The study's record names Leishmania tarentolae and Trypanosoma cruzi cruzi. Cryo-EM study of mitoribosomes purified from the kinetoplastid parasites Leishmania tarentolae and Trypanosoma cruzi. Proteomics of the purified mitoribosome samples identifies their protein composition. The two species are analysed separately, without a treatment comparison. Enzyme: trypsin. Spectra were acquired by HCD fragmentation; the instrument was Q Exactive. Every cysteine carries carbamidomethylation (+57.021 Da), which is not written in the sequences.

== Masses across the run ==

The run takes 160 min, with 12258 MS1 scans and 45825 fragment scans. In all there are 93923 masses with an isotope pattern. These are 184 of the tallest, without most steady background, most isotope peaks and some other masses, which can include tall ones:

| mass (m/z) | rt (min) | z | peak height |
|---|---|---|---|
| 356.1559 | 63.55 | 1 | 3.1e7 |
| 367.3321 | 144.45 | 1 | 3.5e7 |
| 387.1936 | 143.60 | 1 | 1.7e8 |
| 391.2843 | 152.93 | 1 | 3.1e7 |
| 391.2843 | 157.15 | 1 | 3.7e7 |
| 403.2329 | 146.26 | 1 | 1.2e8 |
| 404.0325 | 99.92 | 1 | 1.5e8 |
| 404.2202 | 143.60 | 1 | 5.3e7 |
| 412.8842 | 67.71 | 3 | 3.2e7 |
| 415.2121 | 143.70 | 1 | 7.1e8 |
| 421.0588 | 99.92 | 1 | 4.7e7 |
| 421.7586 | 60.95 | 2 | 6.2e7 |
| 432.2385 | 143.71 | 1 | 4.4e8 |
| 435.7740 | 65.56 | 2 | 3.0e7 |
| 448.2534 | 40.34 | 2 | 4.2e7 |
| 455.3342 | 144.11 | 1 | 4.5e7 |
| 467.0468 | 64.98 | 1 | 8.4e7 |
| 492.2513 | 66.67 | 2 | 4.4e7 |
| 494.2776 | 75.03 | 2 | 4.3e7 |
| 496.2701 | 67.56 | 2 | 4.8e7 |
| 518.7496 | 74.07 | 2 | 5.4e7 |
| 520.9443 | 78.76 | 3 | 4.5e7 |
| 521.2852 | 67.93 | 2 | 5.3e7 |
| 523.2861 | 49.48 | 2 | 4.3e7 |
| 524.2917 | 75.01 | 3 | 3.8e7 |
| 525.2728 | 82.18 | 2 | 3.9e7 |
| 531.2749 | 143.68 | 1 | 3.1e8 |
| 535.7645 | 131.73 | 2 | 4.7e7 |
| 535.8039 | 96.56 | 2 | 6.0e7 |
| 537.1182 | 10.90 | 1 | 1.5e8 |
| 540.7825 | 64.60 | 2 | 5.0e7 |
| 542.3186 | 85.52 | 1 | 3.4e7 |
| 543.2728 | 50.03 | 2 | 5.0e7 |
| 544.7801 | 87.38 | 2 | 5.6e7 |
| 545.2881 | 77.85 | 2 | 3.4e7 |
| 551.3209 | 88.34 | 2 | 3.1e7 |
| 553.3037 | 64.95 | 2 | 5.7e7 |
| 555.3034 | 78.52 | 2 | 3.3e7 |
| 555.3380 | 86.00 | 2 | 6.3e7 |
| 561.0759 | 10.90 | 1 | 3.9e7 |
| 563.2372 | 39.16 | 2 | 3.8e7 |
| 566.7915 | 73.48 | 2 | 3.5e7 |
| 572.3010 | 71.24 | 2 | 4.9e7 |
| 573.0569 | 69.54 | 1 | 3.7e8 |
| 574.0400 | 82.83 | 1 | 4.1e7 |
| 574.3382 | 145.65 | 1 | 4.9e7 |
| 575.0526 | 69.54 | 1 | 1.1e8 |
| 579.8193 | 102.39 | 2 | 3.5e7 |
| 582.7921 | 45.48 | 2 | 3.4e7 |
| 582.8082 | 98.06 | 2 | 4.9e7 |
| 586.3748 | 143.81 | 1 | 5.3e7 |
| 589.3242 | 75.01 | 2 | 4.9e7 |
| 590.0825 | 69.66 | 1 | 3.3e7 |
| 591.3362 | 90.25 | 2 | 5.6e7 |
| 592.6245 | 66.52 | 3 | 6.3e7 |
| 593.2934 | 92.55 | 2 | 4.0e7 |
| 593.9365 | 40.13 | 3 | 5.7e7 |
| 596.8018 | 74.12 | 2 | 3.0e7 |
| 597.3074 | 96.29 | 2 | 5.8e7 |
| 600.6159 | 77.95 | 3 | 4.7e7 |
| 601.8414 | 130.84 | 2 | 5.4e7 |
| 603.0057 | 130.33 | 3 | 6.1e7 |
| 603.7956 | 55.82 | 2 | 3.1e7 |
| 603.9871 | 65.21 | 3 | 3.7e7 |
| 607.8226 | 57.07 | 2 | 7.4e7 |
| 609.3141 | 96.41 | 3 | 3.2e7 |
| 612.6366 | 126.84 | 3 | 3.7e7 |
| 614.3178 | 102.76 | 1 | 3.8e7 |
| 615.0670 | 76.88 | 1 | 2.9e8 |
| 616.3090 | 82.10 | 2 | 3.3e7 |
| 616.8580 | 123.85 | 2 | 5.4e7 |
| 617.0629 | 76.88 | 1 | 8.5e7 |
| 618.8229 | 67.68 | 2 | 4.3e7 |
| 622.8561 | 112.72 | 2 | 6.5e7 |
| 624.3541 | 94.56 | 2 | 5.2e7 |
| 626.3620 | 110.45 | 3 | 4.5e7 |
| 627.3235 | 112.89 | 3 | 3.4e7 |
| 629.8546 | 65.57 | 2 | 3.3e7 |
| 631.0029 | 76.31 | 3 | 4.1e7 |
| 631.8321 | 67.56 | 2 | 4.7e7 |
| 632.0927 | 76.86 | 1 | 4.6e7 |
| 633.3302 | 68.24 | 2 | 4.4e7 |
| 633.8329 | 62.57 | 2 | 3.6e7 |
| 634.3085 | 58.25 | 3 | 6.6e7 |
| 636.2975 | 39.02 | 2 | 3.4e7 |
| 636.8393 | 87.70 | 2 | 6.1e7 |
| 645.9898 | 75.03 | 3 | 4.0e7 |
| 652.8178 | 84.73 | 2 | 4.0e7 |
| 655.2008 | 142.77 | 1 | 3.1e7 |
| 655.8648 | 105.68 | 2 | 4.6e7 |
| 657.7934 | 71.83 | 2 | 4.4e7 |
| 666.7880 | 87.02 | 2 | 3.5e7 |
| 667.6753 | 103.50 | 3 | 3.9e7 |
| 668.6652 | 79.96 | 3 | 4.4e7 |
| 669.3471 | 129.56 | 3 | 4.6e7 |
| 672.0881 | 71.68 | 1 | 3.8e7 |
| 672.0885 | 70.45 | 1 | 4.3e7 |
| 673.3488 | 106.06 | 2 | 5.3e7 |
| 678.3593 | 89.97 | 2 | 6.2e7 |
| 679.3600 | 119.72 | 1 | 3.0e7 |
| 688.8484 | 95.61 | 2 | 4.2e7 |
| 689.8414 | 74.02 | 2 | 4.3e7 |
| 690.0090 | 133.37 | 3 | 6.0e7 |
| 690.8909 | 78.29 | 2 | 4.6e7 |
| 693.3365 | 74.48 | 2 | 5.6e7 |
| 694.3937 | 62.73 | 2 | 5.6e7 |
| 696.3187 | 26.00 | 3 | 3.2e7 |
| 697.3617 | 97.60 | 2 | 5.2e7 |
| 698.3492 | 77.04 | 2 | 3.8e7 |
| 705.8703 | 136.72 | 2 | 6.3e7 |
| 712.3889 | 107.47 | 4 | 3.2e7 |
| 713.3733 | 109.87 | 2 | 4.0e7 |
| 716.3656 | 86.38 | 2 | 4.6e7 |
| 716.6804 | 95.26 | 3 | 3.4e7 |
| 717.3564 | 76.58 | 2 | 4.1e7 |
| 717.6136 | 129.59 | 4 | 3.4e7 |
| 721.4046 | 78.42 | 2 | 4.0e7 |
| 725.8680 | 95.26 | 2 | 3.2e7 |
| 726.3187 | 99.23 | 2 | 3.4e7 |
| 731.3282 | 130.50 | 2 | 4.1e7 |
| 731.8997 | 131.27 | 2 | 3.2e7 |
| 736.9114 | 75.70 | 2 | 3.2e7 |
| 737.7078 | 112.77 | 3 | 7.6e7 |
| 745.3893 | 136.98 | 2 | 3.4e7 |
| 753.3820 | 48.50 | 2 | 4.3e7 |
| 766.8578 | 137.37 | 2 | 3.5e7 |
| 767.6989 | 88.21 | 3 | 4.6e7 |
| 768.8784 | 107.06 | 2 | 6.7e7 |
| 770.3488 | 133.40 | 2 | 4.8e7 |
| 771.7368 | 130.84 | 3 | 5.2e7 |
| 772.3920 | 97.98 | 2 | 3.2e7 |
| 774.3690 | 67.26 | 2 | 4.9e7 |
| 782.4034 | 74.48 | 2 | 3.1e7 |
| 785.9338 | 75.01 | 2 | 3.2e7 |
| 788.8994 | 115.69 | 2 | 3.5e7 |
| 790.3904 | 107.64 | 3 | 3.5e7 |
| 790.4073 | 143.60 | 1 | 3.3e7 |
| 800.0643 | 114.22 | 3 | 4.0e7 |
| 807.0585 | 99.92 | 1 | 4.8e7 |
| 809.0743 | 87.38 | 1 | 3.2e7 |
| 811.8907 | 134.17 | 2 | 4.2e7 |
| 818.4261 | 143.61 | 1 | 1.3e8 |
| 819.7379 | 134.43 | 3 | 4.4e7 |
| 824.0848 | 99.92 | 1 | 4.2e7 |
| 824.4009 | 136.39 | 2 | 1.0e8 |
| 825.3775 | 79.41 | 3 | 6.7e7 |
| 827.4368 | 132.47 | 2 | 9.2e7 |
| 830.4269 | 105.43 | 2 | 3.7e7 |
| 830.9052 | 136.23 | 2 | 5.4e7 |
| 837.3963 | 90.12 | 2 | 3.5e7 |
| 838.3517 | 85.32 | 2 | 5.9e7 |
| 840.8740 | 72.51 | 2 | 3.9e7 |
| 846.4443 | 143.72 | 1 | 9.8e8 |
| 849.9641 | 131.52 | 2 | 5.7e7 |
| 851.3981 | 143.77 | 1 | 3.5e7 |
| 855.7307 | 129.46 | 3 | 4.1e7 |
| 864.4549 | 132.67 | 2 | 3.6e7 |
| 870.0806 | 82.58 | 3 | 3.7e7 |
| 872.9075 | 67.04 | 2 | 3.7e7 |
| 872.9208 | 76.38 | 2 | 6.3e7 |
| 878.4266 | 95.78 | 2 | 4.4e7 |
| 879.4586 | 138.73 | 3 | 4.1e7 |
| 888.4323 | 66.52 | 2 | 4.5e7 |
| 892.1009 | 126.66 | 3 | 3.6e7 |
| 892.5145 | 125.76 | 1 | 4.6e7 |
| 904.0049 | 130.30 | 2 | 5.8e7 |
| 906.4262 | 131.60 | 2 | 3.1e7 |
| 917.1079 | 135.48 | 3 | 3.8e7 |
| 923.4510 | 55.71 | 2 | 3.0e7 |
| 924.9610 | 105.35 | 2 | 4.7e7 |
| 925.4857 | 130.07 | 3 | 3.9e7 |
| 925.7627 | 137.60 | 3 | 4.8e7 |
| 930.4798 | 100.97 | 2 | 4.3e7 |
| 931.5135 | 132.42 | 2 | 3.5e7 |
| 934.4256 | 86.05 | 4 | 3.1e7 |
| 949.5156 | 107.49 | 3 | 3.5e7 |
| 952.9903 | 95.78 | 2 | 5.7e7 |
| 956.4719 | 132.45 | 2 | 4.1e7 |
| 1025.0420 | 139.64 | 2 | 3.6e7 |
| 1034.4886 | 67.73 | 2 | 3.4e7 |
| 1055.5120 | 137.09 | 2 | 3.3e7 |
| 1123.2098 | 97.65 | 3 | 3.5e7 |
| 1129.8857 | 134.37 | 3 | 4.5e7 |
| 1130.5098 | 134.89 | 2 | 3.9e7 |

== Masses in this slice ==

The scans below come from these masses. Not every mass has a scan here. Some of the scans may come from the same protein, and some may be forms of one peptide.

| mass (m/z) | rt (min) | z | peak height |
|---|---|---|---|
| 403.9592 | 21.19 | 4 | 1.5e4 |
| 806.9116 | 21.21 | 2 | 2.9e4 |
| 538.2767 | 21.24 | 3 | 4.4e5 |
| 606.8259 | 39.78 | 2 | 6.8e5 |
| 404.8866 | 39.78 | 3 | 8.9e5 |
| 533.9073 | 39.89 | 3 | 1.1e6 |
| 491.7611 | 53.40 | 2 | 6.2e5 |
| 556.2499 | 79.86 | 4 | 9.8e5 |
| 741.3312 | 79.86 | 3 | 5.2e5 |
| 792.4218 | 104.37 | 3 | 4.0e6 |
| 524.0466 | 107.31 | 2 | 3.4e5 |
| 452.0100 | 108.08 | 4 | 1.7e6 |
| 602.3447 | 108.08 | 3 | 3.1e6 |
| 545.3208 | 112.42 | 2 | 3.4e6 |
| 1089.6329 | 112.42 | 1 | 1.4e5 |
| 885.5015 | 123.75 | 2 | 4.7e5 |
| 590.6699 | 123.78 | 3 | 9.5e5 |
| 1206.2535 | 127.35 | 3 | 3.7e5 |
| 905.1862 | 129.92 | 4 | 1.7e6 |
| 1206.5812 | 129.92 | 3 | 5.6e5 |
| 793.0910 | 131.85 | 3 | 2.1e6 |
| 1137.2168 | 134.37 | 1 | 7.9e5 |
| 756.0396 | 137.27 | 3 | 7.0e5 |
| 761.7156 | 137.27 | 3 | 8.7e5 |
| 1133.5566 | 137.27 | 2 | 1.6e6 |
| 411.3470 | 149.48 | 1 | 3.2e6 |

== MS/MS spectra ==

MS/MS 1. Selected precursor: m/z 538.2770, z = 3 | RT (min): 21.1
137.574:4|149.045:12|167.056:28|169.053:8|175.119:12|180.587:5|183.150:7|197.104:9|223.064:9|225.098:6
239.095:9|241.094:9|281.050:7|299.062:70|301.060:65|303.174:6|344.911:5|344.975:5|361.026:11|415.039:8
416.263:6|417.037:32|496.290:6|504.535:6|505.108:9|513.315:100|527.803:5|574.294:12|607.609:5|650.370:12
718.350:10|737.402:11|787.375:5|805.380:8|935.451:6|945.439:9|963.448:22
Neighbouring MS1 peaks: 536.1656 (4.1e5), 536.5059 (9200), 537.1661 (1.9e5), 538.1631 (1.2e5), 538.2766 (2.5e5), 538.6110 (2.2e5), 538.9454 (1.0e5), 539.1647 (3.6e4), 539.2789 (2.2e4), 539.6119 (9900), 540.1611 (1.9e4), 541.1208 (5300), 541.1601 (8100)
Ion assignments:
m/z 175.119: y1 +R
m/z 303.174: y2 +Q
m/z 416.263: y3 +L
m/z 513.315: y4 +P
m/z 650.370: y5 +H
m/z 737.402: y6 +S
m/z 574.294: b6
m/z 718.350: b8 +SG
m/z 805.380: b9 +S
m/z 963.448: b11 +AS
m/z 496.290: y4-17
m/z 787.375: b9-18
m/z 945.439: b11-18
m/z 935.451: a11
m/z 197.104: int. SH-28
m/z 225.098: int. SH
Likeliest peptide: RATSSASGSASHPLQR
Posterior probability: 99%

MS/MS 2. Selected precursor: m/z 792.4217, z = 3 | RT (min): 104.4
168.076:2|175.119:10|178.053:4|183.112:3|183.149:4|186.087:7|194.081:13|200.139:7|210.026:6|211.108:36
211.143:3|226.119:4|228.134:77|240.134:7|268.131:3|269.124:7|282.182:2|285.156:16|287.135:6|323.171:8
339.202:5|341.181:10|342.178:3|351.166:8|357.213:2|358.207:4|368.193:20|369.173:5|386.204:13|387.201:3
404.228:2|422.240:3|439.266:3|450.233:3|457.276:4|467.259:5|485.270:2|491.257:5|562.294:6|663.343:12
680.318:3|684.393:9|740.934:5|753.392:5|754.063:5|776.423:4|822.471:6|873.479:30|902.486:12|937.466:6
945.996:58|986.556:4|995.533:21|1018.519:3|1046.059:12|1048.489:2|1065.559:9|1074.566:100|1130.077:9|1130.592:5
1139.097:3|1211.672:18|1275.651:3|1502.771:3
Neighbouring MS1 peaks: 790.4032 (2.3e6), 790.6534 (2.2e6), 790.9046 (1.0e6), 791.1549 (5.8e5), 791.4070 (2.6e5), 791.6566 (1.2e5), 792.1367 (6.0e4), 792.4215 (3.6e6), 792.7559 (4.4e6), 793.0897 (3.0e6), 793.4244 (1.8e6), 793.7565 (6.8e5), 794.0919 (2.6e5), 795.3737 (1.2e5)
Ion assignments:
m/z 175.119: y1 +R
m/z 404.228: y4 +SAA
m/z 491.257: y5 +S
m/z 562.294: y6 +A
m/z 663.343: y7 +T
m/z 776.423: y8 +L
m/z 873.479: y9 +P
m/z 986.556: y10 +L
m/z 1211.672: y12 +PQ
m/z 684.393: y13^2 +R
m/z 740.934: y14^2 +I
m/z 822.471: y15^2 +Y
m/z 902.486: y16^2 +C
m/z 945.996: y17^2 +S
m/z 995.533: y18^2 +V
m/z 1046.059: y19^2 +T
m/z 1074.566: y20^2 +G
m/z 228.134: b2 +VQ
m/z 285.156: b3 +G
m/z 386.204: b4 +T
m/z 485.270: b5 +V
m/z 1502.771: b13
m/z 1065.559: b20^2
m/z 387.201: y4-17
m/z 323.171: y7-18^2
m/z 1130.077: y21-17^2
m/z 211.108: b2-17
m/z 268.131: b3-17
m/z 368.193: b4-18
m/z 369.173: b4-17
m/z 467.259: b5-18
m/z 200.139: a2
m/z 358.207: a4
m/z 457.276: a5
m/z 183.149: int. LP-28
m/z 186.087: int. QG
m/z 211.143: int. LP
m/z 226.119: int. PQ
m/z 269.124: int. QGT-18
m/z 287.135: int. QGT
m/z 339.202: int. PQL
Likeliest peptide: VQGTVSCYIRPQLPLTASSAAR
Posterior probability: 99%

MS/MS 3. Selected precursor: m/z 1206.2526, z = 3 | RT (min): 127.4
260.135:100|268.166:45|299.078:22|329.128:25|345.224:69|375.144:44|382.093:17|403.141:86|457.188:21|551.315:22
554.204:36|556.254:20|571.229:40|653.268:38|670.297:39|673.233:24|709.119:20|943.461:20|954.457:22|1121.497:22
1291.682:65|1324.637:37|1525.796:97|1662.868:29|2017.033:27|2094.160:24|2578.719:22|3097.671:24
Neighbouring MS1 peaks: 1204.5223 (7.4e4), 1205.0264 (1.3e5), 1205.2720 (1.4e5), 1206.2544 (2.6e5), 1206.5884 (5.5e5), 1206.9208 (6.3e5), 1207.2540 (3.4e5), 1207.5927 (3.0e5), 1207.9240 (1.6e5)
Ion assignments:
m/z 345.224: y3 +VAR
m/z 1291.682: y12
m/z 1525.796: y14 +PH
m/z 1662.868: y15 +H
m/z 2017.033: y19
m/z 403.141: b4
m/z 571.229: b6 +PA
m/z 670.297: b7 +V
m/z 554.204: b6-17
m/z 653.268: b7-17
m/z 375.144: a4
m/z 268.166: int. PAV
m/z 329.128: int. CPA
Likeliest peptide: NAGCPAVSTLPSDAQMPASVHPHPLVNGGFFDVAR
Posterior probability: 60%

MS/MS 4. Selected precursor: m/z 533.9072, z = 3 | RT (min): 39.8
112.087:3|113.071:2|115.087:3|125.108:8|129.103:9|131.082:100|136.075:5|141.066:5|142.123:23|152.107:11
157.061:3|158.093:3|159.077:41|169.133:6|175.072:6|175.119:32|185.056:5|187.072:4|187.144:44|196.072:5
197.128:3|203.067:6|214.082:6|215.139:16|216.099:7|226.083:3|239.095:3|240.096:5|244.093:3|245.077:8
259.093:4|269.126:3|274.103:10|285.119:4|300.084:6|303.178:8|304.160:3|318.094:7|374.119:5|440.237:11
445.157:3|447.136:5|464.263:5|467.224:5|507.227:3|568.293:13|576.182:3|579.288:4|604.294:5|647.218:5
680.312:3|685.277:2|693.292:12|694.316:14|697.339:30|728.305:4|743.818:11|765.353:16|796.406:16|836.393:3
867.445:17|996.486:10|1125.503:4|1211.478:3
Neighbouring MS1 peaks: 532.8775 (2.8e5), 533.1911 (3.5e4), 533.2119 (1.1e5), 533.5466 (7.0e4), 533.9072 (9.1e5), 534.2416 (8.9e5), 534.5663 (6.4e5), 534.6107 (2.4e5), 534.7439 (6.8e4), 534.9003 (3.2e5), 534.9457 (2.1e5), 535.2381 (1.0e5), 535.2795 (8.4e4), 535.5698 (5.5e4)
Ion assignments:
m/z 175.119: y1 +R
m/z 304.160: y2 +E
m/z 467.224: y3 +Y
m/z 728.305: y5 +CT
m/z 507.227: y7^2 +ER
m/z 693.292: y10^2 +NEE
m/z 743.818: y11^2 +T
m/z 215.139: b2 +LT
m/z 158.093: y1-17
m/z 197.128: b2-18
m/z 187.144: a2
m/z 112.087: imm R-17
m/z 136.075: imm Y
Likeliest peptide: LTNEEERCTYER
Posterior probability: 99%
Probably mixed in: SADSDEEAVEQHQR, charge 3, m/z 534.23; its peaks: b2 159.077, b3 274.103, y2 303.178, y3 440.237, y4 568.293, y5 697.339, y6 796.406, y7 867.445, y8 996.486

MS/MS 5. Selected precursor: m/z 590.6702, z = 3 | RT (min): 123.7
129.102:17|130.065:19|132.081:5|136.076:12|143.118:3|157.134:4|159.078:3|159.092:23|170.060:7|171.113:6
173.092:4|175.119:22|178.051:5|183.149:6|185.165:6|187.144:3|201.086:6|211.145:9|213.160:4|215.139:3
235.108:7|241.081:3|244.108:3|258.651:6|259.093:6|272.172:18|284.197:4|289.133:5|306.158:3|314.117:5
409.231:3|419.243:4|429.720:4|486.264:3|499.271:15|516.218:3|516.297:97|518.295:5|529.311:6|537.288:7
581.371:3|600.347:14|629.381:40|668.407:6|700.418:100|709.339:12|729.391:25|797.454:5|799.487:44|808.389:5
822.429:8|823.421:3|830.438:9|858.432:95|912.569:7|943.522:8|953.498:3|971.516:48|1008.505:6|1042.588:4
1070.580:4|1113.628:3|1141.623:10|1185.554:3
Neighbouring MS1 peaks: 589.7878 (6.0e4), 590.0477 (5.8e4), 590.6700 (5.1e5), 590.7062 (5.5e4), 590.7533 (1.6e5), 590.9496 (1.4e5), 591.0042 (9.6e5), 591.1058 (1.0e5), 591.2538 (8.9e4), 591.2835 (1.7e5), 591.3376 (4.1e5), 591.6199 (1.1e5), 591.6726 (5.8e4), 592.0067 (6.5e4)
Ion assignments:
m/z 175.119: y1 +R
m/z 306.158: y2 +M
m/z 419.243: y3 +L
m/z 516.297: y4 +P
m/z 258.651: y4^2
m/z 629.381: y5 +L
m/z 700.418: y6 +A
m/z 799.487: y7 +V
m/z 912.569: y8 +L
m/z 529.311: b5
m/z 600.347: b6 +A
m/z 729.391: b7 +E
m/z 858.432: b8 +E
m/z 429.720: b8^2
m/z 971.516: b9 +L
m/z 486.264: b9^2
m/z 1070.580: b10 +V
m/z 1141.623: b11 +A
m/z 289.133: y2-17
m/z 499.271: y4-17
m/z 953.498: b9-18
m/z 830.438: a8
m/z 943.522: a9
m/z 1042.588: a10
m/z 1113.628: a11
m/z 143.118: int. VA-28
m/z 159.078: int. SA
m/z 171.113: int. VA
m/z 173.092: int. AT
m/z 183.149: int. LP-28
m/z 185.165: int. LV-28
m/z 201.086: int. AE
m/z 211.145: int. LP
m/z 213.160: int. LV
m/z 241.081: int. EE-18
m/z 259.093: int. EE
m/z 284.197: int. LVA
Likeliest peptide: LRSATAEELVALPLMR
Posterior probability: 99%

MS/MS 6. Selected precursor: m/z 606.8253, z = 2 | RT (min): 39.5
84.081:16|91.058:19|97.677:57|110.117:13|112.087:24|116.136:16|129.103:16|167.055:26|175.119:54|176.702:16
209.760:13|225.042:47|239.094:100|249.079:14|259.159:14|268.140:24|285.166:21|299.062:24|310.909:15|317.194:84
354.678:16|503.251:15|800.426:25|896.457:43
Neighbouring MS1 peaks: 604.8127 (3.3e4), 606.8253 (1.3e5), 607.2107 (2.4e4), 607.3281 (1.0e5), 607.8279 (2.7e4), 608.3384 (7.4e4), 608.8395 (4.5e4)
Ion assignments:
m/z 175.119: y1 +R
m/z 317.194: y3 +AA
m/z 503.251: y5 +AD
m/z 800.426: y8 +PSL
m/z 285.166: b2 +QR
m/z 896.457: b8
m/z 268.140: b2-17
m/z 112.087: imm R-17
Likeliest peptide: QRQPSLADAAR
Posterior probability: 99%

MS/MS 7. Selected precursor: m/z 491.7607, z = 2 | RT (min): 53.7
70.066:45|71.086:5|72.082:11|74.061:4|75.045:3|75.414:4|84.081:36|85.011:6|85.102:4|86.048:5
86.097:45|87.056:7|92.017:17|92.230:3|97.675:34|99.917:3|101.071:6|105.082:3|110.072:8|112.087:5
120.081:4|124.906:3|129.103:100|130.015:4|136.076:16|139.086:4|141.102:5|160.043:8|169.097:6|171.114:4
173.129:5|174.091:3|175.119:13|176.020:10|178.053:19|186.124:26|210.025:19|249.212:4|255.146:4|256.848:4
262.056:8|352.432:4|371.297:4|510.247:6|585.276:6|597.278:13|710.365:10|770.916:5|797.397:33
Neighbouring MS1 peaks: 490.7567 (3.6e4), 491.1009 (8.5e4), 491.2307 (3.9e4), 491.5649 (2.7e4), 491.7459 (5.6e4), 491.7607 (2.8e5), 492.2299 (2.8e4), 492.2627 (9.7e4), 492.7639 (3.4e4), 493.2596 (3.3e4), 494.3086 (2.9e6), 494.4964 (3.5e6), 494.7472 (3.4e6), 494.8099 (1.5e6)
Ion assignments:
m/z 175.119: y1 +R
m/z 510.247: y4 +MGF
m/z 597.278: y5 +S
m/z 710.365: y6 +L
m/z 797.397: y7 +S
m/z 186.124: b2 +GK
m/z 169.097: b2-17
m/z 255.146: b3-18
m/z 84.081: imm K-17
m/z 86.097: imm L/I
m/z 112.087: imm R-17
m/z 120.081: imm F
Likeliest peptide: GKSLSMGFR
Posterior probability: 99%

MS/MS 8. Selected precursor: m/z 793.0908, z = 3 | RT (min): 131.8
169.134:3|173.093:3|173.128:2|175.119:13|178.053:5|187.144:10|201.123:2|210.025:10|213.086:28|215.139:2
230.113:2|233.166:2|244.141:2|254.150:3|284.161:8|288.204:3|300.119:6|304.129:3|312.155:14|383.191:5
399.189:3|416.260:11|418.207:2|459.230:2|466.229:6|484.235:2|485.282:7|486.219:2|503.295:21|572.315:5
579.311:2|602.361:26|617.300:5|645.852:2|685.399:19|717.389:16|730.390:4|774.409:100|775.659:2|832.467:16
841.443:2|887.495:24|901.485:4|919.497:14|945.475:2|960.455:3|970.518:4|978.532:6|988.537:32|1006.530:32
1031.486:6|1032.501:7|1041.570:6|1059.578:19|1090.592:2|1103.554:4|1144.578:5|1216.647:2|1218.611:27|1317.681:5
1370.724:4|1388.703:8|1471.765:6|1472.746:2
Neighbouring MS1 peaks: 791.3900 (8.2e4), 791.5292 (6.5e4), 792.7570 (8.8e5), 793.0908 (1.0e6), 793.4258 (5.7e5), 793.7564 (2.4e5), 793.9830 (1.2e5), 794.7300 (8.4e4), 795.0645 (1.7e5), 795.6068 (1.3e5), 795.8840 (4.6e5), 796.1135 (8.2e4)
Ion assignments:
m/z 175.119: y1 +R
m/z 288.204: y2 +I
m/z 416.260: y4 +GA
m/z 503.295: y5 +S
m/z 602.361: y6 +V
m/z 717.389: y7 +D
m/z 774.409: y8 +G
m/z 887.495: y9 +L
m/z 988.537: y10 +T
m/z 1059.578: y11 +A
m/z 1370.724: y14 +PDV
m/z 244.141: b2 +SR
m/z 485.282: b4 +LQ
m/z 572.315: b5 +S
m/z 685.399: b6 +L
m/z 832.467: b7 +F
m/z 919.497: b8 +S
m/z 1006.530: b9 +S
m/z 1218.611: b11 +PD
m/z 1317.681: b12 +V
m/z 1388.703: b13 +A
m/z 1041.570: y11-18
m/z 901.485: b8-18
m/z 1471.765: b14-18
m/z 1472.746: b14-17
m/z 978.532: a9
m/z 173.093: int. AT
m/z 173.128: int. SL-28
m/z 187.144: int. TL-28
m/z 201.123: int. SL
m/z 213.086: int. PD
m/z 215.139: int. TL
m/z 300.119: int. SPD
m/z 312.155: int. PDV
m/z 383.191: int. PDVA
m/z 399.189: int. SPDV
Likeliest peptide: SRLQSLFSSPDVATLGDVSGAIR with an M+1 precursor
Posterior probability: 99%

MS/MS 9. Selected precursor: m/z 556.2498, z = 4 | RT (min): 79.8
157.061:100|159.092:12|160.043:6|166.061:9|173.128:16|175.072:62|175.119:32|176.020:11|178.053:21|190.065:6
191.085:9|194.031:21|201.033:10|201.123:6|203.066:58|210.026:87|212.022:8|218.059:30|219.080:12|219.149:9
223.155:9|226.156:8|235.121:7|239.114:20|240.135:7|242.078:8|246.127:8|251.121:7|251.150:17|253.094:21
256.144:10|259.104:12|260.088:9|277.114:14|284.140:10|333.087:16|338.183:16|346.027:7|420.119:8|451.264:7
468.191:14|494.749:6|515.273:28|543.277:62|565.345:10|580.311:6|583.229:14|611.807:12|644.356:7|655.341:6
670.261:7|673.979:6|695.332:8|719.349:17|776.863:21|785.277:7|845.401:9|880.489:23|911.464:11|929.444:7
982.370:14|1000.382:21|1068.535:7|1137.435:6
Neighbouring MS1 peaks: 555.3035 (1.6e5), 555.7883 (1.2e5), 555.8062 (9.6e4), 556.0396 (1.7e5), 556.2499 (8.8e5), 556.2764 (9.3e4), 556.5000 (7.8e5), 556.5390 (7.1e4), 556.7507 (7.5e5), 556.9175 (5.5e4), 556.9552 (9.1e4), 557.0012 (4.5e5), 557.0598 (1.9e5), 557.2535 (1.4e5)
Ion assignments:
m/z 175.119: y1 +R
m/z 515.273: y4 +PGW
m/z 494.749: y7^2 +WMR
m/z 543.277: y8^2 +P
m/z 611.807: y9^2 +H
m/z 719.349: y11^2 +SQ
m/z 776.863: y12^2 +D
m/z 845.401: y13^2 +H
m/z 673.979: y16^3 +GCL
m/z 203.066: b2 +SD
m/z 260.088: b3 +G
m/z 420.119: b4 +C
m/z 670.261: b6 +LH
m/z 1000.382: b9 +DSQ
m/z 1137.435: b10 +H
m/z 242.078: b3-18
m/z 982.370: b9-18
m/z 175.072: a2
m/z 333.087: int. DGC
m/z 159.092: imm W
Likeliest peptide: SDGCLHDSQHPWMRPGWR
Posterior probability: 99%
Probably mixed in: THVLEDNTVSMIPKHELEK, charge 4, m/z 555.79; its peaks: b2 239.114, b3 338.183, b4 451.264, b5 580.311, y5 655.341, b6 695.332, y7 880.489

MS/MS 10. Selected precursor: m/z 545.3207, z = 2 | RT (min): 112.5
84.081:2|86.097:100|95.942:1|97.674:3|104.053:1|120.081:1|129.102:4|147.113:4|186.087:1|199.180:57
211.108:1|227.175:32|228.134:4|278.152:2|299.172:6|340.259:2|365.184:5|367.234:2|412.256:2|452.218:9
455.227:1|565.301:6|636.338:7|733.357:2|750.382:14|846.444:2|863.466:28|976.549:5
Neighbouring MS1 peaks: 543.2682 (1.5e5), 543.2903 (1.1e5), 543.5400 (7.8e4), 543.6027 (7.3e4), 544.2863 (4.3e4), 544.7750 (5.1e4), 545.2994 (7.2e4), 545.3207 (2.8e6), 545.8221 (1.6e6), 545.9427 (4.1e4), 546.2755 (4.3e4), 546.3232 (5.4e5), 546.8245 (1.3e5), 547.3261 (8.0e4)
Ion assignments:
m/z 147.113: y1 +K
m/z 278.152: y2 +M
m/z 365.184: y3 +S
m/z 452.218: y4 +S
m/z 565.301: y5 +L
m/z 636.338: y6 +A
m/z 750.382: y7 +N
m/z 863.466: y8 +L
m/z 976.549: y9 +L
m/z 227.175: b2 +LL
m/z 340.259: b3 +L
m/z 129.102: y1-18
m/z 733.357: y7-17
m/z 846.444: y8-17
m/z 199.180: a2
m/z 186.087: int. NA
m/z 228.134: int. LN
m/z 299.172: int. LNA
m/z 412.256: int. LLNA
m/z 84.081: imm K-17
m/z 86.097: imm L/I
m/z 104.053: imm M
Likeliest peptide: LLLNALSSMK
Posterior probability: 99%

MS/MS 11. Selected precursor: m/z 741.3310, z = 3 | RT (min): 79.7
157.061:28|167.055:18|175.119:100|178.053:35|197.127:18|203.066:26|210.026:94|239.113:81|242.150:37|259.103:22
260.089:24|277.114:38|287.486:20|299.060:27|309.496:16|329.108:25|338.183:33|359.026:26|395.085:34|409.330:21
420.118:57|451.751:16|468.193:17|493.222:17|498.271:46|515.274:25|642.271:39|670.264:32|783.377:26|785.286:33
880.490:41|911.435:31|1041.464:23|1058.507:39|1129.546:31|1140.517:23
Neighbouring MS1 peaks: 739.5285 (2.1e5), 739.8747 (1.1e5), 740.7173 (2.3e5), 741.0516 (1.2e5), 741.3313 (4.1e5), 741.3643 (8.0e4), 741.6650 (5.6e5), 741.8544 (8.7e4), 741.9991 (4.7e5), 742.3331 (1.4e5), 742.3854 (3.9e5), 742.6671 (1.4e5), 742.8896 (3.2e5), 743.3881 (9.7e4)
The same neutral mass as scan 9, at another charge and at about the same time. Shared peaks include scan 9's b2, b3, b4, b6, y1 and y4.
Ion assignments:
m/z 175.119: y1 +R
m/z 515.274: y4 +PGW
m/z 203.066: b2 +SD
m/z 260.089: b3 +G
m/z 420.118: b4 +C
m/z 670.264: b6 +LH
m/z 785.286: b7 +D
m/z 642.271: a6
Likeliest peptide: SDGCLHDSQHPWMRPGWR
Posterior probability: 90%

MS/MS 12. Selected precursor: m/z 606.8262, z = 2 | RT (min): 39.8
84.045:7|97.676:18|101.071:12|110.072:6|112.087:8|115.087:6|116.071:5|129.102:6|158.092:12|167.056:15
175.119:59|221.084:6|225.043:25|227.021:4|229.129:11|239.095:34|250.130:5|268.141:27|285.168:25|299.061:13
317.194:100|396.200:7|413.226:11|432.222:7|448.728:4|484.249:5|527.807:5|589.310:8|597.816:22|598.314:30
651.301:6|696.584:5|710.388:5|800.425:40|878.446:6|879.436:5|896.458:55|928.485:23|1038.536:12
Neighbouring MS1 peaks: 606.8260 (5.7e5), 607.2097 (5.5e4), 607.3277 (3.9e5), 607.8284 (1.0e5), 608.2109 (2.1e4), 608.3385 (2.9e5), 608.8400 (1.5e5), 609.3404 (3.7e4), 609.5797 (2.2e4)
Same precursor as scan 6 and at about the same time. Recurring here: scan 6's b2, b8, y1, y3 and y8.
Ion assignments:
m/z 175.119: y1 +R
m/z 317.194: y3 +AA
m/z 432.222: y4 +D
m/z 800.425: y8
m/z 928.485: y9 +Q
m/z 285.168: b2 +QR
m/z 413.226: b3 +Q
m/z 710.388: b6 +PSL
m/z 896.458: b8 +AD
m/z 448.728: b8^2
m/z 484.249: b9^2 +A
m/z 1038.536: b10 +A
m/z 158.092: y1-17
m/z 229.129: y2-17
m/z 268.141: b2-17
m/z 396.200: b3-17
m/z 878.446: b8-18
m/z 879.436: b8-17
m/z 101.071: a1
m/z 597.816: parent-18^2
m/z 598.314: parent-17^2
m/z 84.045: imm Q-17
m/z 112.087: imm R-17
Likeliest peptide: QRQPSLADAAR
Posterior probability: 99%

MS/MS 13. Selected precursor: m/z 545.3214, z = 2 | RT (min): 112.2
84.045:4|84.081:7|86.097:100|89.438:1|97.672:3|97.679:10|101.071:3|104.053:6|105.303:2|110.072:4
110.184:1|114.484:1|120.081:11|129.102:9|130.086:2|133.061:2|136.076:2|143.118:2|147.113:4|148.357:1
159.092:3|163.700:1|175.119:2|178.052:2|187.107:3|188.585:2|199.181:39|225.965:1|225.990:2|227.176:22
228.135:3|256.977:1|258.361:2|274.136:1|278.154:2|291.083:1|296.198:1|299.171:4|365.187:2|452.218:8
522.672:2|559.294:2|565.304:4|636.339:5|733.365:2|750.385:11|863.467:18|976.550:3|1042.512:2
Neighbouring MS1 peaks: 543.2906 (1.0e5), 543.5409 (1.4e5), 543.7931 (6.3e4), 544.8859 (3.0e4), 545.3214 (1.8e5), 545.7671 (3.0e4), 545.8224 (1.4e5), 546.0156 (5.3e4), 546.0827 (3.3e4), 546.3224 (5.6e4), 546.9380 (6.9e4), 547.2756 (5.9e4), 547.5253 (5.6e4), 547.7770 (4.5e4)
The same precursor as scan 10 and at about the same time. Shared peaks include scan 10's y2, y3, y4, y5, y6, y7, y8 and y9.
Ion assignments:
m/z 147.113: y1 +K
m/z 278.154: y2 +M
m/z 365.187: y3 +S
m/z 452.218: y4 +S
m/z 565.304: y5 +L
m/z 636.339: y6 +A
m/z 750.385: y7 +N
m/z 863.467: y8 +L
m/z 976.550: y9 +L
m/z 227.176: b2 +LL
m/z 129.102: y1-18
m/z 130.086: y1-17
m/z 199.181: a2
m/z 228.135: int. LN
m/z 299.171: int. LNA
m/z 84.081: imm K-17
m/z 86.097: imm L/I
m/z 104.053: imm M
Likeliest peptide: LLLNALSSMK
Posterior probability: 99%

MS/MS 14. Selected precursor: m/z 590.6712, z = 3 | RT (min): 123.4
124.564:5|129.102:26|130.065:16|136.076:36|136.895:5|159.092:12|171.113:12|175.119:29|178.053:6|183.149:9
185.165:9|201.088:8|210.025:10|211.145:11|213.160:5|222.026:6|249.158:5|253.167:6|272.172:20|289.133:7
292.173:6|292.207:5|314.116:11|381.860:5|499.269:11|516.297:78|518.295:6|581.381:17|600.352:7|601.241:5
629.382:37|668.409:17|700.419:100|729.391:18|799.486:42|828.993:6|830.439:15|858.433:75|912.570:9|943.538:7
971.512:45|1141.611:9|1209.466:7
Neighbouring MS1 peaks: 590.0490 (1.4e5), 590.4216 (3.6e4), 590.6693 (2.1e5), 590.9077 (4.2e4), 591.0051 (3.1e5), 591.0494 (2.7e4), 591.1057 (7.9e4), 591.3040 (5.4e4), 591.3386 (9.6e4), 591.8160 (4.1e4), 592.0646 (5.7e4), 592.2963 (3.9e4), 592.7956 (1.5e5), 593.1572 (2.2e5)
The same precursor as scan 5 and at about the same time. Shared peaks include that scan's b9, b11, y1, y4, y5, y6, y7 and y8.
Ion assignments:
m/z 175.119: y1 +R
m/z 516.297: y4 +PLM
m/z 629.382: y5 +L
m/z 700.419: y6 +A
m/z 799.486: y7 +V
m/z 912.570: y8 +L
m/z 600.352: b6
m/z 729.391: b7 +E
m/z 858.433: b8 +E
m/z 971.512: b9 +L
m/z 1141.611: b11 +VA
m/z 289.133: y2-17
m/z 499.269: y4-17
m/z 253.167: b2-17
m/z 830.439: a8
m/z 171.113: int. VA
m/z 183.149: int. LP-28
m/z 185.165: int. LV-28
m/z 201.088: int. AE
m/z 211.145: int. LP
m/z 213.160: int. LV
Likeliest peptide: LRSATAEELVALPLMR
Posterior probability: 99%

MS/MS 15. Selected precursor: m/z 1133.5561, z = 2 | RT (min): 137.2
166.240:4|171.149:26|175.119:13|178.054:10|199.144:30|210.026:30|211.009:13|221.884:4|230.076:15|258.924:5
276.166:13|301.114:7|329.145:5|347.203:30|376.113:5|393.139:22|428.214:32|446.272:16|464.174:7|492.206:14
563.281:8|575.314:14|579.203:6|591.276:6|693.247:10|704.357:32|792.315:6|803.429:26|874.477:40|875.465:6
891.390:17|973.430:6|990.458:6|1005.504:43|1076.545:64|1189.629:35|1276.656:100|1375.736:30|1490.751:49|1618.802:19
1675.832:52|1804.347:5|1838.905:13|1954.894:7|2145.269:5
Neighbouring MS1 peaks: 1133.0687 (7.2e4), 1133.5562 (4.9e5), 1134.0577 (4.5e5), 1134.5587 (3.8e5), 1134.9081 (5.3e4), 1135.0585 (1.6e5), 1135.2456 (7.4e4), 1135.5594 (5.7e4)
Ion assignments:
m/z 175.119: y1 +R
m/z 276.166: y2 +T
m/z 347.203: y3 +A
m/z 446.272: y4 +V
m/z 575.314: y5 +E
m/z 704.357: y6 +E
m/z 803.429: y7 +V
m/z 1005.504: y9 +MA
m/z 1076.545: y10 +A
m/z 1189.629: y11 +L
m/z 1276.656: y12 +S
m/z 1375.736: y13 +V
m/z 1490.751: y14 +D
m/z 1618.802: y15 +Q
m/z 1675.832: y16 +G
m/z 1838.905: y17 +Y
m/z 199.144: b2 +VV
m/z 428.214: b4 +ND
m/z 591.276: b5 +Y
m/z 891.390: b8 +GQD
m/z 990.458: b9 +V
m/z 973.430: b9-17
m/z 171.149: a2
m/z 563.281: a5
m/z 230.076: int. ND
m/z 301.114: int. GQD
m/z 329.145: int. VND
m/z 393.139: int. NDY
m/z 464.174: int. DYGQ
m/z 492.206: int. VNDY
Likeliest peptide: VVNDYGQDVSLAMAVEEVATR
Posterior probability: 99%

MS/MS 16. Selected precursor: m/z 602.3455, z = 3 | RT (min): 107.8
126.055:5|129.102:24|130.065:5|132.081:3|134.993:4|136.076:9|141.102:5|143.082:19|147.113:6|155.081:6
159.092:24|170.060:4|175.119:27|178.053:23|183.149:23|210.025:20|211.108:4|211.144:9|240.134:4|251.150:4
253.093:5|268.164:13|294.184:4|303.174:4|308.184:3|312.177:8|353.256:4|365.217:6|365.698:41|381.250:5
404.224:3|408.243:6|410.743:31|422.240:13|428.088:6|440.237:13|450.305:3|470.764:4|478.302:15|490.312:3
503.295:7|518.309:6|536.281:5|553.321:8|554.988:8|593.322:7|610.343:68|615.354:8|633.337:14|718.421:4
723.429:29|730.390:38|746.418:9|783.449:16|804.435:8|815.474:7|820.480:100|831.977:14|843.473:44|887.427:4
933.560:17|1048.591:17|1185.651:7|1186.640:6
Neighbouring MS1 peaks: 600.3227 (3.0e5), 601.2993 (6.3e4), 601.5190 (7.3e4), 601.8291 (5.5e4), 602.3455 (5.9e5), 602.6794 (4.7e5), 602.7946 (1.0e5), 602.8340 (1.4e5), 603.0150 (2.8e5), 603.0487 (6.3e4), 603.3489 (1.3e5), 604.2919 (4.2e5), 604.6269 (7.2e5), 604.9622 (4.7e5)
Ion assignments:
m/z 175.119: y1 +R
m/z 312.177: y2 +H
m/z 440.237: y3 +Q
m/z 553.321: y4 +L
m/z 610.343: y5 +G
m/z 723.429: y6 +L
m/z 820.480: y7 +P
m/z 410.743: y7^2
m/z 933.560: y8 +L
m/z 1048.591: y9 +D
m/z 1185.651: y10 +H
m/z 593.322: y10^2
m/z 783.449: y14^2
m/z 831.977: y15^2 +P
m/z 554.988: y15^3
m/z 143.082: b2 +AA
m/z 240.134: b3 +P
m/z 155.081: int. PG
m/z 183.149: int. LP-28
m/z 211.144: int. LP
m/z 251.150: int. LH
m/z 253.093: int. HD
m/z 268.164: int. PGL
m/z 365.217: int. PPGL
m/z 381.250: int. PGLL
m/z 478.302: int. PPGLL
m/z 518.309: int. PGLLH
m/z 633.337: int. PGLLHD
Likeliest peptide: AAPPGLLHDLPLGLQHR
Posterior probability: 99%

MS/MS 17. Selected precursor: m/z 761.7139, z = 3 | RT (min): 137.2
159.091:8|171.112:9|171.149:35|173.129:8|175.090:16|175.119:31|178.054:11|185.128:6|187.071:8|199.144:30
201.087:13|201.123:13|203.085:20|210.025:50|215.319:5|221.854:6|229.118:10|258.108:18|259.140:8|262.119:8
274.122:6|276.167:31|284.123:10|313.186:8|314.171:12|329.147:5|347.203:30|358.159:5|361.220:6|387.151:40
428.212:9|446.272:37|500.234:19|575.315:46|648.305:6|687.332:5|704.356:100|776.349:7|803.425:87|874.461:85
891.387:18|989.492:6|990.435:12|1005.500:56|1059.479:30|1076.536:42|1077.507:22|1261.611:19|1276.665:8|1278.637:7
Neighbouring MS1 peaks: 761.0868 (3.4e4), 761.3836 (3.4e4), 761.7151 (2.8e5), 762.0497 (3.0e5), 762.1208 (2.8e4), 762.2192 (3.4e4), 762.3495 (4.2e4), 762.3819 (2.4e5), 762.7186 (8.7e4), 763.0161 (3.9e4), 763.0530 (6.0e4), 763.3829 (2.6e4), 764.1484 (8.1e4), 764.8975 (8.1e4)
Ion assignments:
m/z 175.119: y1 +R
m/z 276.167: y2 +T
m/z 347.203: y3 +A
m/z 446.272: y4 +V
m/z 575.315: y5 +E
m/z 704.356: y6 +E
m/z 803.425: y7 +V
m/z 874.461: y8 +A
m/z 199.144: b2 +VV
m/z 313.186: b3 +N
m/z 428.212: b4 +D
m/z 648.305: b6 +YG
m/z 776.349: b7 +Q
m/z 891.387: b8 +D
m/z 1261.611: b12
m/z 259.140: y2-17
m/z 687.332: y6-17
m/z 1059.479: b10-18
m/z 171.149: a2
m/z 171.112: int. AV
m/z 173.129: int. SL-28
m/z 185.128: int. LA
m/z 201.123: int. SL
m/z 229.118: int. VE
m/z 329.147: int. VND
m/z 358.159: int. VEE
Likeliest peptide: VVNDYGQDVSLAM[Oxidation]AVEEVATR with an M+1 precursor
Posterior probability: 90%

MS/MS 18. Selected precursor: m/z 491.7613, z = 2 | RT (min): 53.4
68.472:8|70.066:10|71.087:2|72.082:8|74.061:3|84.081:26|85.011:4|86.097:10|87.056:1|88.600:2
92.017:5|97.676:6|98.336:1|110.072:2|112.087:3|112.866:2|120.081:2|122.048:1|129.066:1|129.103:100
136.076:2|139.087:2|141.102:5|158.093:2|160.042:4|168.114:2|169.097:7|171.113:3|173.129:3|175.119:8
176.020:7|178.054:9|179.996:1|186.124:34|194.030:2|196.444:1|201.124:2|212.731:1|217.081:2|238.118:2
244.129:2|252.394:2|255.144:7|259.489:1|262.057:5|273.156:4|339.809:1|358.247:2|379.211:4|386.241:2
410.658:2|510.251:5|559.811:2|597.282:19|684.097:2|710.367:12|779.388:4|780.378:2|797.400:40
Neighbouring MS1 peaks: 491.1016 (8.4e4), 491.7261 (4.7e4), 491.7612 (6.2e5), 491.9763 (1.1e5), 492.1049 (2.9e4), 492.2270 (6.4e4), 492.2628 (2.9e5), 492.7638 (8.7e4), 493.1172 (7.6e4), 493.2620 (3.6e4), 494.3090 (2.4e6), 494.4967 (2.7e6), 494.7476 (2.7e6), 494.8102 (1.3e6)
The same precursor as scan 7 and at about the same time. Shared peaks include that scan's b2, y1, y4, y5, y6 and y7.
Ion assignments:
m/z 175.119: y1 +R
m/z 379.211: y3 +GF
m/z 510.251: y4 +M
m/z 597.282: y5 +S
m/z 710.367: y6 +L
m/z 797.400: y7 +S
m/z 186.124: b2 +GK
m/z 273.156: b3 +S
m/z 386.241: b4 +L
m/z 158.093: y1-17
m/z 779.388: y7-18
m/z 780.378: y7-17
m/z 168.114: b2-18
m/z 169.097: b2-17
m/z 255.144: b3-18
m/z 358.247: a4
m/z 84.081: imm K-17
m/z 86.097: imm L/I
m/z 112.087: imm R-17
m/z 120.081: imm F
Likeliest peptide: GKSLSMGFR
Posterior probability: 99%

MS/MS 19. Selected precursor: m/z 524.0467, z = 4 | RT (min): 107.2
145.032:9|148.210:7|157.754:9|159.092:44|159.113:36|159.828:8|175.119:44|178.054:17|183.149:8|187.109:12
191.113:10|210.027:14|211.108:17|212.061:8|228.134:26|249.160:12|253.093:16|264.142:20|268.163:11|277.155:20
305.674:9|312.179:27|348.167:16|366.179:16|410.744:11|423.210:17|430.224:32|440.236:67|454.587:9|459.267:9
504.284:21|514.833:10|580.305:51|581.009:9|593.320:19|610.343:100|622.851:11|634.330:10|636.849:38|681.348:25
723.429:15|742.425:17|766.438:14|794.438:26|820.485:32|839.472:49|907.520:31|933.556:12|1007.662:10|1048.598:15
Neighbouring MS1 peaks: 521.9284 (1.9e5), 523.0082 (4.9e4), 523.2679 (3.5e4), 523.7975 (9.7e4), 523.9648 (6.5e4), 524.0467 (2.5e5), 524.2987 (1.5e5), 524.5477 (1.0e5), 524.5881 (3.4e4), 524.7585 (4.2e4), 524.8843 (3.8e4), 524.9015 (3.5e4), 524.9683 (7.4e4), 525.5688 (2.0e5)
Ion assignments:
m/z 175.119: y1 +R
m/z 312.179: y2 +H
m/z 440.236: y3 +Q
m/z 610.343: y5 +GL
m/z 305.674: y5^2
m/z 723.429: y6 +L
m/z 820.485: y7 +P
m/z 410.744: y7^2
m/z 933.556: y8 +L
m/z 1048.598: y9 +D
m/z 430.224: b4
m/z 264.142: b5^2 +P
m/z 681.348: b7 +PG
m/z 794.438: b8 +L
m/z 907.520: b9 +L
m/z 580.305: b11^2 +HD
m/z 636.849: b12^2 +L
m/z 423.210: y3-17
m/z 766.438: a8
m/z 253.093: int. HD
m/z 366.179: int. LHD
Likeliest peptide: MRAAPPGLLHDLPLGLQHR with an M+1 precursor
Posterior probability: 99%

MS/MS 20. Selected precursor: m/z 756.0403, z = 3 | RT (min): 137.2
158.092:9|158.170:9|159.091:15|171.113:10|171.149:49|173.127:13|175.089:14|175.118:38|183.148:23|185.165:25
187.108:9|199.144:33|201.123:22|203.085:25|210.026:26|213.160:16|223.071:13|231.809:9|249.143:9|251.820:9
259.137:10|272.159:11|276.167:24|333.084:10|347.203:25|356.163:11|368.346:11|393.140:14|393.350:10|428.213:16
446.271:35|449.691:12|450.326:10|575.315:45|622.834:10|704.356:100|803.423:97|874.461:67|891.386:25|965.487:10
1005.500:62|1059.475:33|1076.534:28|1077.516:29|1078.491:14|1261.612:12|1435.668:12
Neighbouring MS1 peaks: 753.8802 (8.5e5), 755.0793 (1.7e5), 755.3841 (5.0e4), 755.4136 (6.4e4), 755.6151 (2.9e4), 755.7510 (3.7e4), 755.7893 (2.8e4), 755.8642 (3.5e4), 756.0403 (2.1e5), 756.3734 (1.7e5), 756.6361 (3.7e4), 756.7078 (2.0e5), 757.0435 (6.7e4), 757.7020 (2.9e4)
Same neutral mass as scan 15, in a different charge state and at about the same time. The peaks in common include scan 15's y2, y3, y4, y5, y6, y7, y9 and y10.
Ion assignments:
m/z 175.118: y1 +R
m/z 276.167: y2 +T
m/z 347.203: y3 +A
m/z 446.271: y4 +V
m/z 575.315: y5 +E
m/z 704.356: y6 +E
m/z 803.423: y7 +V
m/z 874.461: y8 +A
m/z 1005.500: y9 +M
m/z 1076.534: y10 +A
m/z 199.144: b2 +VV
m/z 428.213: b4 +ND
m/z 891.386: b8
m/z 1261.612: b12
m/z 158.092: y1-17
m/z 259.137: y2-17
m/z 1059.475: b10-18
m/z 171.149: a2
m/z 171.113: int. AV
m/z 173.127: int. SL-28
m/z 175.089: int. AM-28
m/z 187.108: int. VS
m/z 201.123: int. SL
m/z 203.085: int. AM
m/z 272.159: int. SLA
m/z 393.140: int. NDY
Likeliest peptide: VVNDYGQDVSLAMAVEEVATR
Posterior probability: 99%

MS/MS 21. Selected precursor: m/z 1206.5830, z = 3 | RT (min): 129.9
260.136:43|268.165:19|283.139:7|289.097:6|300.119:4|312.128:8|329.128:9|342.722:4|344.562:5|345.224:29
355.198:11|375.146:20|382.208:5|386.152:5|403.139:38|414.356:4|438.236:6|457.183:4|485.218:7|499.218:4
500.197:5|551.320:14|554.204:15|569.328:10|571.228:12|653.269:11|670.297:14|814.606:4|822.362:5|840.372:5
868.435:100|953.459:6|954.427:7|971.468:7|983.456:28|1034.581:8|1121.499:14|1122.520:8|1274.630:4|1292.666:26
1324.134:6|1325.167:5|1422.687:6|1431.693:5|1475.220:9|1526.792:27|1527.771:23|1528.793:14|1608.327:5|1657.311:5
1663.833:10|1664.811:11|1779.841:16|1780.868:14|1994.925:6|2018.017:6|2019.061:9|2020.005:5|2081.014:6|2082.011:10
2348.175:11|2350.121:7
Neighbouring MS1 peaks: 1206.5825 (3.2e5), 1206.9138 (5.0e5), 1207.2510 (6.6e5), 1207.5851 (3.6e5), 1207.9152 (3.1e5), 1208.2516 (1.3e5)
Ion assignments:
m/z 345.224: y3 +VAR
m/z 868.435: y8
m/z 983.456: y9 +N[Deamidated]
m/z 1292.666: y12 +PLV
m/z 1526.792: y14 +PH
m/z 1663.833: y15 +H
m/z 2018.017: y19
m/z 2348.175: y22 +AQM
m/z 1324.134: y25^2 +PSD
m/z 1608.327: y31^2
m/z 403.139: b4
m/z 500.197: b5 +P
m/z 571.228: b6 +A
m/z 670.297: b7 +V
m/z 971.468: b10 +STL
m/z 1274.630: y12-18
m/z 1422.687: y27-17^2
m/z 554.204: b6-17
m/z 653.269: b7-17
m/z 840.372: b9-18
m/z 953.459: b10-18
m/z 954.427: b10-17
m/z 375.146: a4
m/z 268.165: int. PAV
m/z 289.097: int. AGC
m/z 300.119: int. PSD
m/z 329.128: int. CPA
m/z 355.198: int. PAVS
m/z 386.152: int. AGCP
m/z 499.218: int. PSDAQ
m/z 569.328: int. PAVSTL
Likeliest peptide: NAGCPAVSTLPSDAQMPASVHPHPLVN[Deamidated]GGFFDVAR
Posterior probability: 90%

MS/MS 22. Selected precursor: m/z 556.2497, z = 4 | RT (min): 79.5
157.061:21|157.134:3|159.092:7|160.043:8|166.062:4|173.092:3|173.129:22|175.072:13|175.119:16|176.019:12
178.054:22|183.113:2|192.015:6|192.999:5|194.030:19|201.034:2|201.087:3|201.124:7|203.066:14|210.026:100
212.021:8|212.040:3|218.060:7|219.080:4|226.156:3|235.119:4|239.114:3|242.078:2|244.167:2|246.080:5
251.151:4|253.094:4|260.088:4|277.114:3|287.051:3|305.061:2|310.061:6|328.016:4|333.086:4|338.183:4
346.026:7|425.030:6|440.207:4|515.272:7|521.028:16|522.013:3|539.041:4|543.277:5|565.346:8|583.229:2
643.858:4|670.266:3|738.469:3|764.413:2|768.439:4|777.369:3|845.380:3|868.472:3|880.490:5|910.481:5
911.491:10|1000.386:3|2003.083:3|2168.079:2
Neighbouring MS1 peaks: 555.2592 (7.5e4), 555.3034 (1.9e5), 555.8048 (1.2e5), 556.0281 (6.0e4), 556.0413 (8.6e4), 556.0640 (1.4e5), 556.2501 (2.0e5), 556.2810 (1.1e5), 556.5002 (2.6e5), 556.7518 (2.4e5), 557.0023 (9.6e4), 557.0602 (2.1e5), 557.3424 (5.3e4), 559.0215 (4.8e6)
The same precursor as scan 9 and at about the same time. The peaks in common include that scan's b2, b3, b6, b9, y1, y4 and y8^2.
Ion assignments:
m/z 175.119: y1 +R
m/z 515.272: y4 +PGW
m/z 543.277: y8^2
m/z 203.066: b2 +SD
m/z 260.088: b3 +G
m/z 670.266: b6 +CLH
m/z 1000.386: b9 +DSQ
m/z 242.078: b3-18
m/z 175.072: a2
m/z 159.092: imm W
Likeliest peptide: SDGCLHDSQHPWMRPGWR
Posterior probability: 90%

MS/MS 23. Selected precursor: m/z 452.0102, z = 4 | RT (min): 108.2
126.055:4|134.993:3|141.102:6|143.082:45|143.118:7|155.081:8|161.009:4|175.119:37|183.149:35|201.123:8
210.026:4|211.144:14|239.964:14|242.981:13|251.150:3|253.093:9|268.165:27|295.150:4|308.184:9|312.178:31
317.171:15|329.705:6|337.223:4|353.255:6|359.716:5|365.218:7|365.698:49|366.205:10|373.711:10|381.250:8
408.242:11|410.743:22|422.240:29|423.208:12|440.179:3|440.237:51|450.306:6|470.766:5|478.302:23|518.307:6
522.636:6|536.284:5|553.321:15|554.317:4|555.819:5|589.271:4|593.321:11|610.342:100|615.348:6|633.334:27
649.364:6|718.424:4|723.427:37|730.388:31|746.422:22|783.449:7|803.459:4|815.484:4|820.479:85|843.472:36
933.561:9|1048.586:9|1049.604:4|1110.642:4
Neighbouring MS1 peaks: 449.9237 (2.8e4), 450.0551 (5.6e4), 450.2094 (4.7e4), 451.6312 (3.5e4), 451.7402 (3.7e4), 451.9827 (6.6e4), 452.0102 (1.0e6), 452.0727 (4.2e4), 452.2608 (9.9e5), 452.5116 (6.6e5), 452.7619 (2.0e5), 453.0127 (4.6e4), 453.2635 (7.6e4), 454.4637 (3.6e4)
The same neutral mass as scan 16, at another charge and at about the same time. Recurring here: that scan's y4, y5, y6, y7, y7^2, y8, y9 and y14^2.
Ion assignments:
m/z 175.119: y1 +R
m/z 312.178: y2 +H
m/z 440.237: y3 +Q
m/z 553.321: y4 +L
m/z 610.342: y5 +G
m/z 723.427: y6 +L
m/z 820.479: y7 +P
m/z 410.743: y7^2
m/z 933.561: y8 +L
m/z 1048.586: y9 +D
m/z 783.449: y14^2
m/z 522.636: y14^3
m/z 143.082: b2 +AA
m/z 295.150: y2-17
m/z 423.208: y3-17
m/z 803.459: y7-17
m/z 155.081: int. PG
m/z 183.149: int. LP-28
m/z 211.144: int. LP
m/z 251.150: int. LH
m/z 253.093: int. HD
m/z 268.165: int. PGL
m/z 365.218: int. PPGL
m/z 381.250: int. PGLL
m/z 478.302: int. PPGLL
m/z 518.307: int. PGLLH
m/z 633.334: int. PGLLHD
Likeliest peptide: AAPPGLLHDLPLGLQHR
Posterior probability: 99%

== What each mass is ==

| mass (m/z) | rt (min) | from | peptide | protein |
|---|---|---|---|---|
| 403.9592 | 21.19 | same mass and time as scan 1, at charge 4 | RATSSASGSASHPLQR | CCHC-type domain-containing protein (A0A640KSM6) |
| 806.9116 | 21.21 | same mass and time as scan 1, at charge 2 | RATSSASGSASHPLQR | CCHC-type domain-containing protein (A0A640KSM6) |
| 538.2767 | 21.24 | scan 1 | RATSSASGSASHPLQR | CCHC-type domain-containing protein (A0A640KSM6) |
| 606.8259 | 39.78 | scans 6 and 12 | QRQPSLADAAR | CCHC-type domain-containing protein (A0A640KSM6) |
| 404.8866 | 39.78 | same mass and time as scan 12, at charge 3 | QRQPSLADAAR | CCHC-type domain-containing protein (A0A640KSM6) |
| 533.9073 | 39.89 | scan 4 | LTNEEERCTYER | CCHC-type domain-containing protein (A0A640KSM6) |
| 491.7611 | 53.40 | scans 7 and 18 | GKSLSMGFR | CCHC-type domain-containing protein (A0A640KSM6) |
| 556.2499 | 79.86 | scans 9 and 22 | SDGCLHDSQHPWMRPGWR | CCHC-type domain-containing protein (A0A640KSM6) |
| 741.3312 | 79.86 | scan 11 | SDGCLHDSQHPWMRPGWR | CCHC-type domain-containing protein (A0A640KSM6) |
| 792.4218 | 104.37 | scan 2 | VQGTVSCYIRPQLPLTASSAAR | CCHC-type domain-containing protein (A0A640KSM6) |
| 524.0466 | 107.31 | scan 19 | MRAAPPGLLHDLPLGLQHR with an M+1 precursor | CCHC-type domain-containing protein (A0A640KSM6) |
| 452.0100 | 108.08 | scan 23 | AAPPGLLHDLPLGLQHR | CCHC-type domain-containing protein (A0A640KSM6) |
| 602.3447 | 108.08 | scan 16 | AAPPGLLHDLPLGLQHR | CCHC-type domain-containing protein (A0A640KSM6) |
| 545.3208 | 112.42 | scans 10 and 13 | LLLNALSSMK | CCHC-type domain-containing protein (A0A640KSM6) |
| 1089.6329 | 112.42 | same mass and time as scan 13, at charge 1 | LLLNALSSMK | CCHC-type domain-containing protein (A0A640KSM6) |
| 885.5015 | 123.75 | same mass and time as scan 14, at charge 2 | LRSATAEELVALPLMR | CCHC-type domain-containing protein (A0A640KSM6) |
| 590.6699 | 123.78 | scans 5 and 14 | LRSATAEELVALPLMR | CCHC-type domain-containing protein (A0A640KSM6) |
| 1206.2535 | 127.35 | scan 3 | NAGCPAVSTLPSDAQMPASVHPHPLVNGGFFDVAR (uncertain) | CCHC-type domain-containing protein (A0A640KSM6), if the peptide is right |
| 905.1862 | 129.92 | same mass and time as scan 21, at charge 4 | NAGCPAVSTLPSDAQMPASVHPHPLVN[Deamidated]GGFFDVAR | CCHC-type domain-containing protein (A0A640KSM6) |
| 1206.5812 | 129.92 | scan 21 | NAGCPAVSTLPSDAQMPASVHPHPLVN[Deamidated]GGFFDVAR | CCHC-type domain-containing protein (A0A640KSM6) |
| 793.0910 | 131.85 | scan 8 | SRLQSLFSSPDVATLGDVSGAIR with an M+1 precursor | CCHC-type domain-containing protein (A0A640KSM6) |
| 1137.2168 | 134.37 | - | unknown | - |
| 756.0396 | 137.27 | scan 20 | VVNDYGQDVSLAMAVEEVATR | CCHC-type domain-containing protein (A0A640KSM6) |
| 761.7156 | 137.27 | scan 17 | VVNDYGQDVSLAM[Oxidation]AVEEVATR with an M+1 precursor | CCHC-type domain-containing protein (A0A640KSM6) |
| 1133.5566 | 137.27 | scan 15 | VVNDYGQDVSLAMAVEEVATR | CCHC-type domain-containing protein (A0A640KSM6) |
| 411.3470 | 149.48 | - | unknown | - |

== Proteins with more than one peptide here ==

- Scans 1, 2, 4, 5, 6, 7, 8, 9, 10, 11, 12, 13, 14, 15, 16, 17, 18, 19, 20, 21, 22 and 23: 13 peptides of CCHC-type domain-containing protein (LtaPh_3328900, A0A640KSM6). These scans cover residues 303-337, 342-363, 368-408, 444-452, 491-546, 586-623 and 664-674 of its 1224 residues. Scan 3 may belong here too.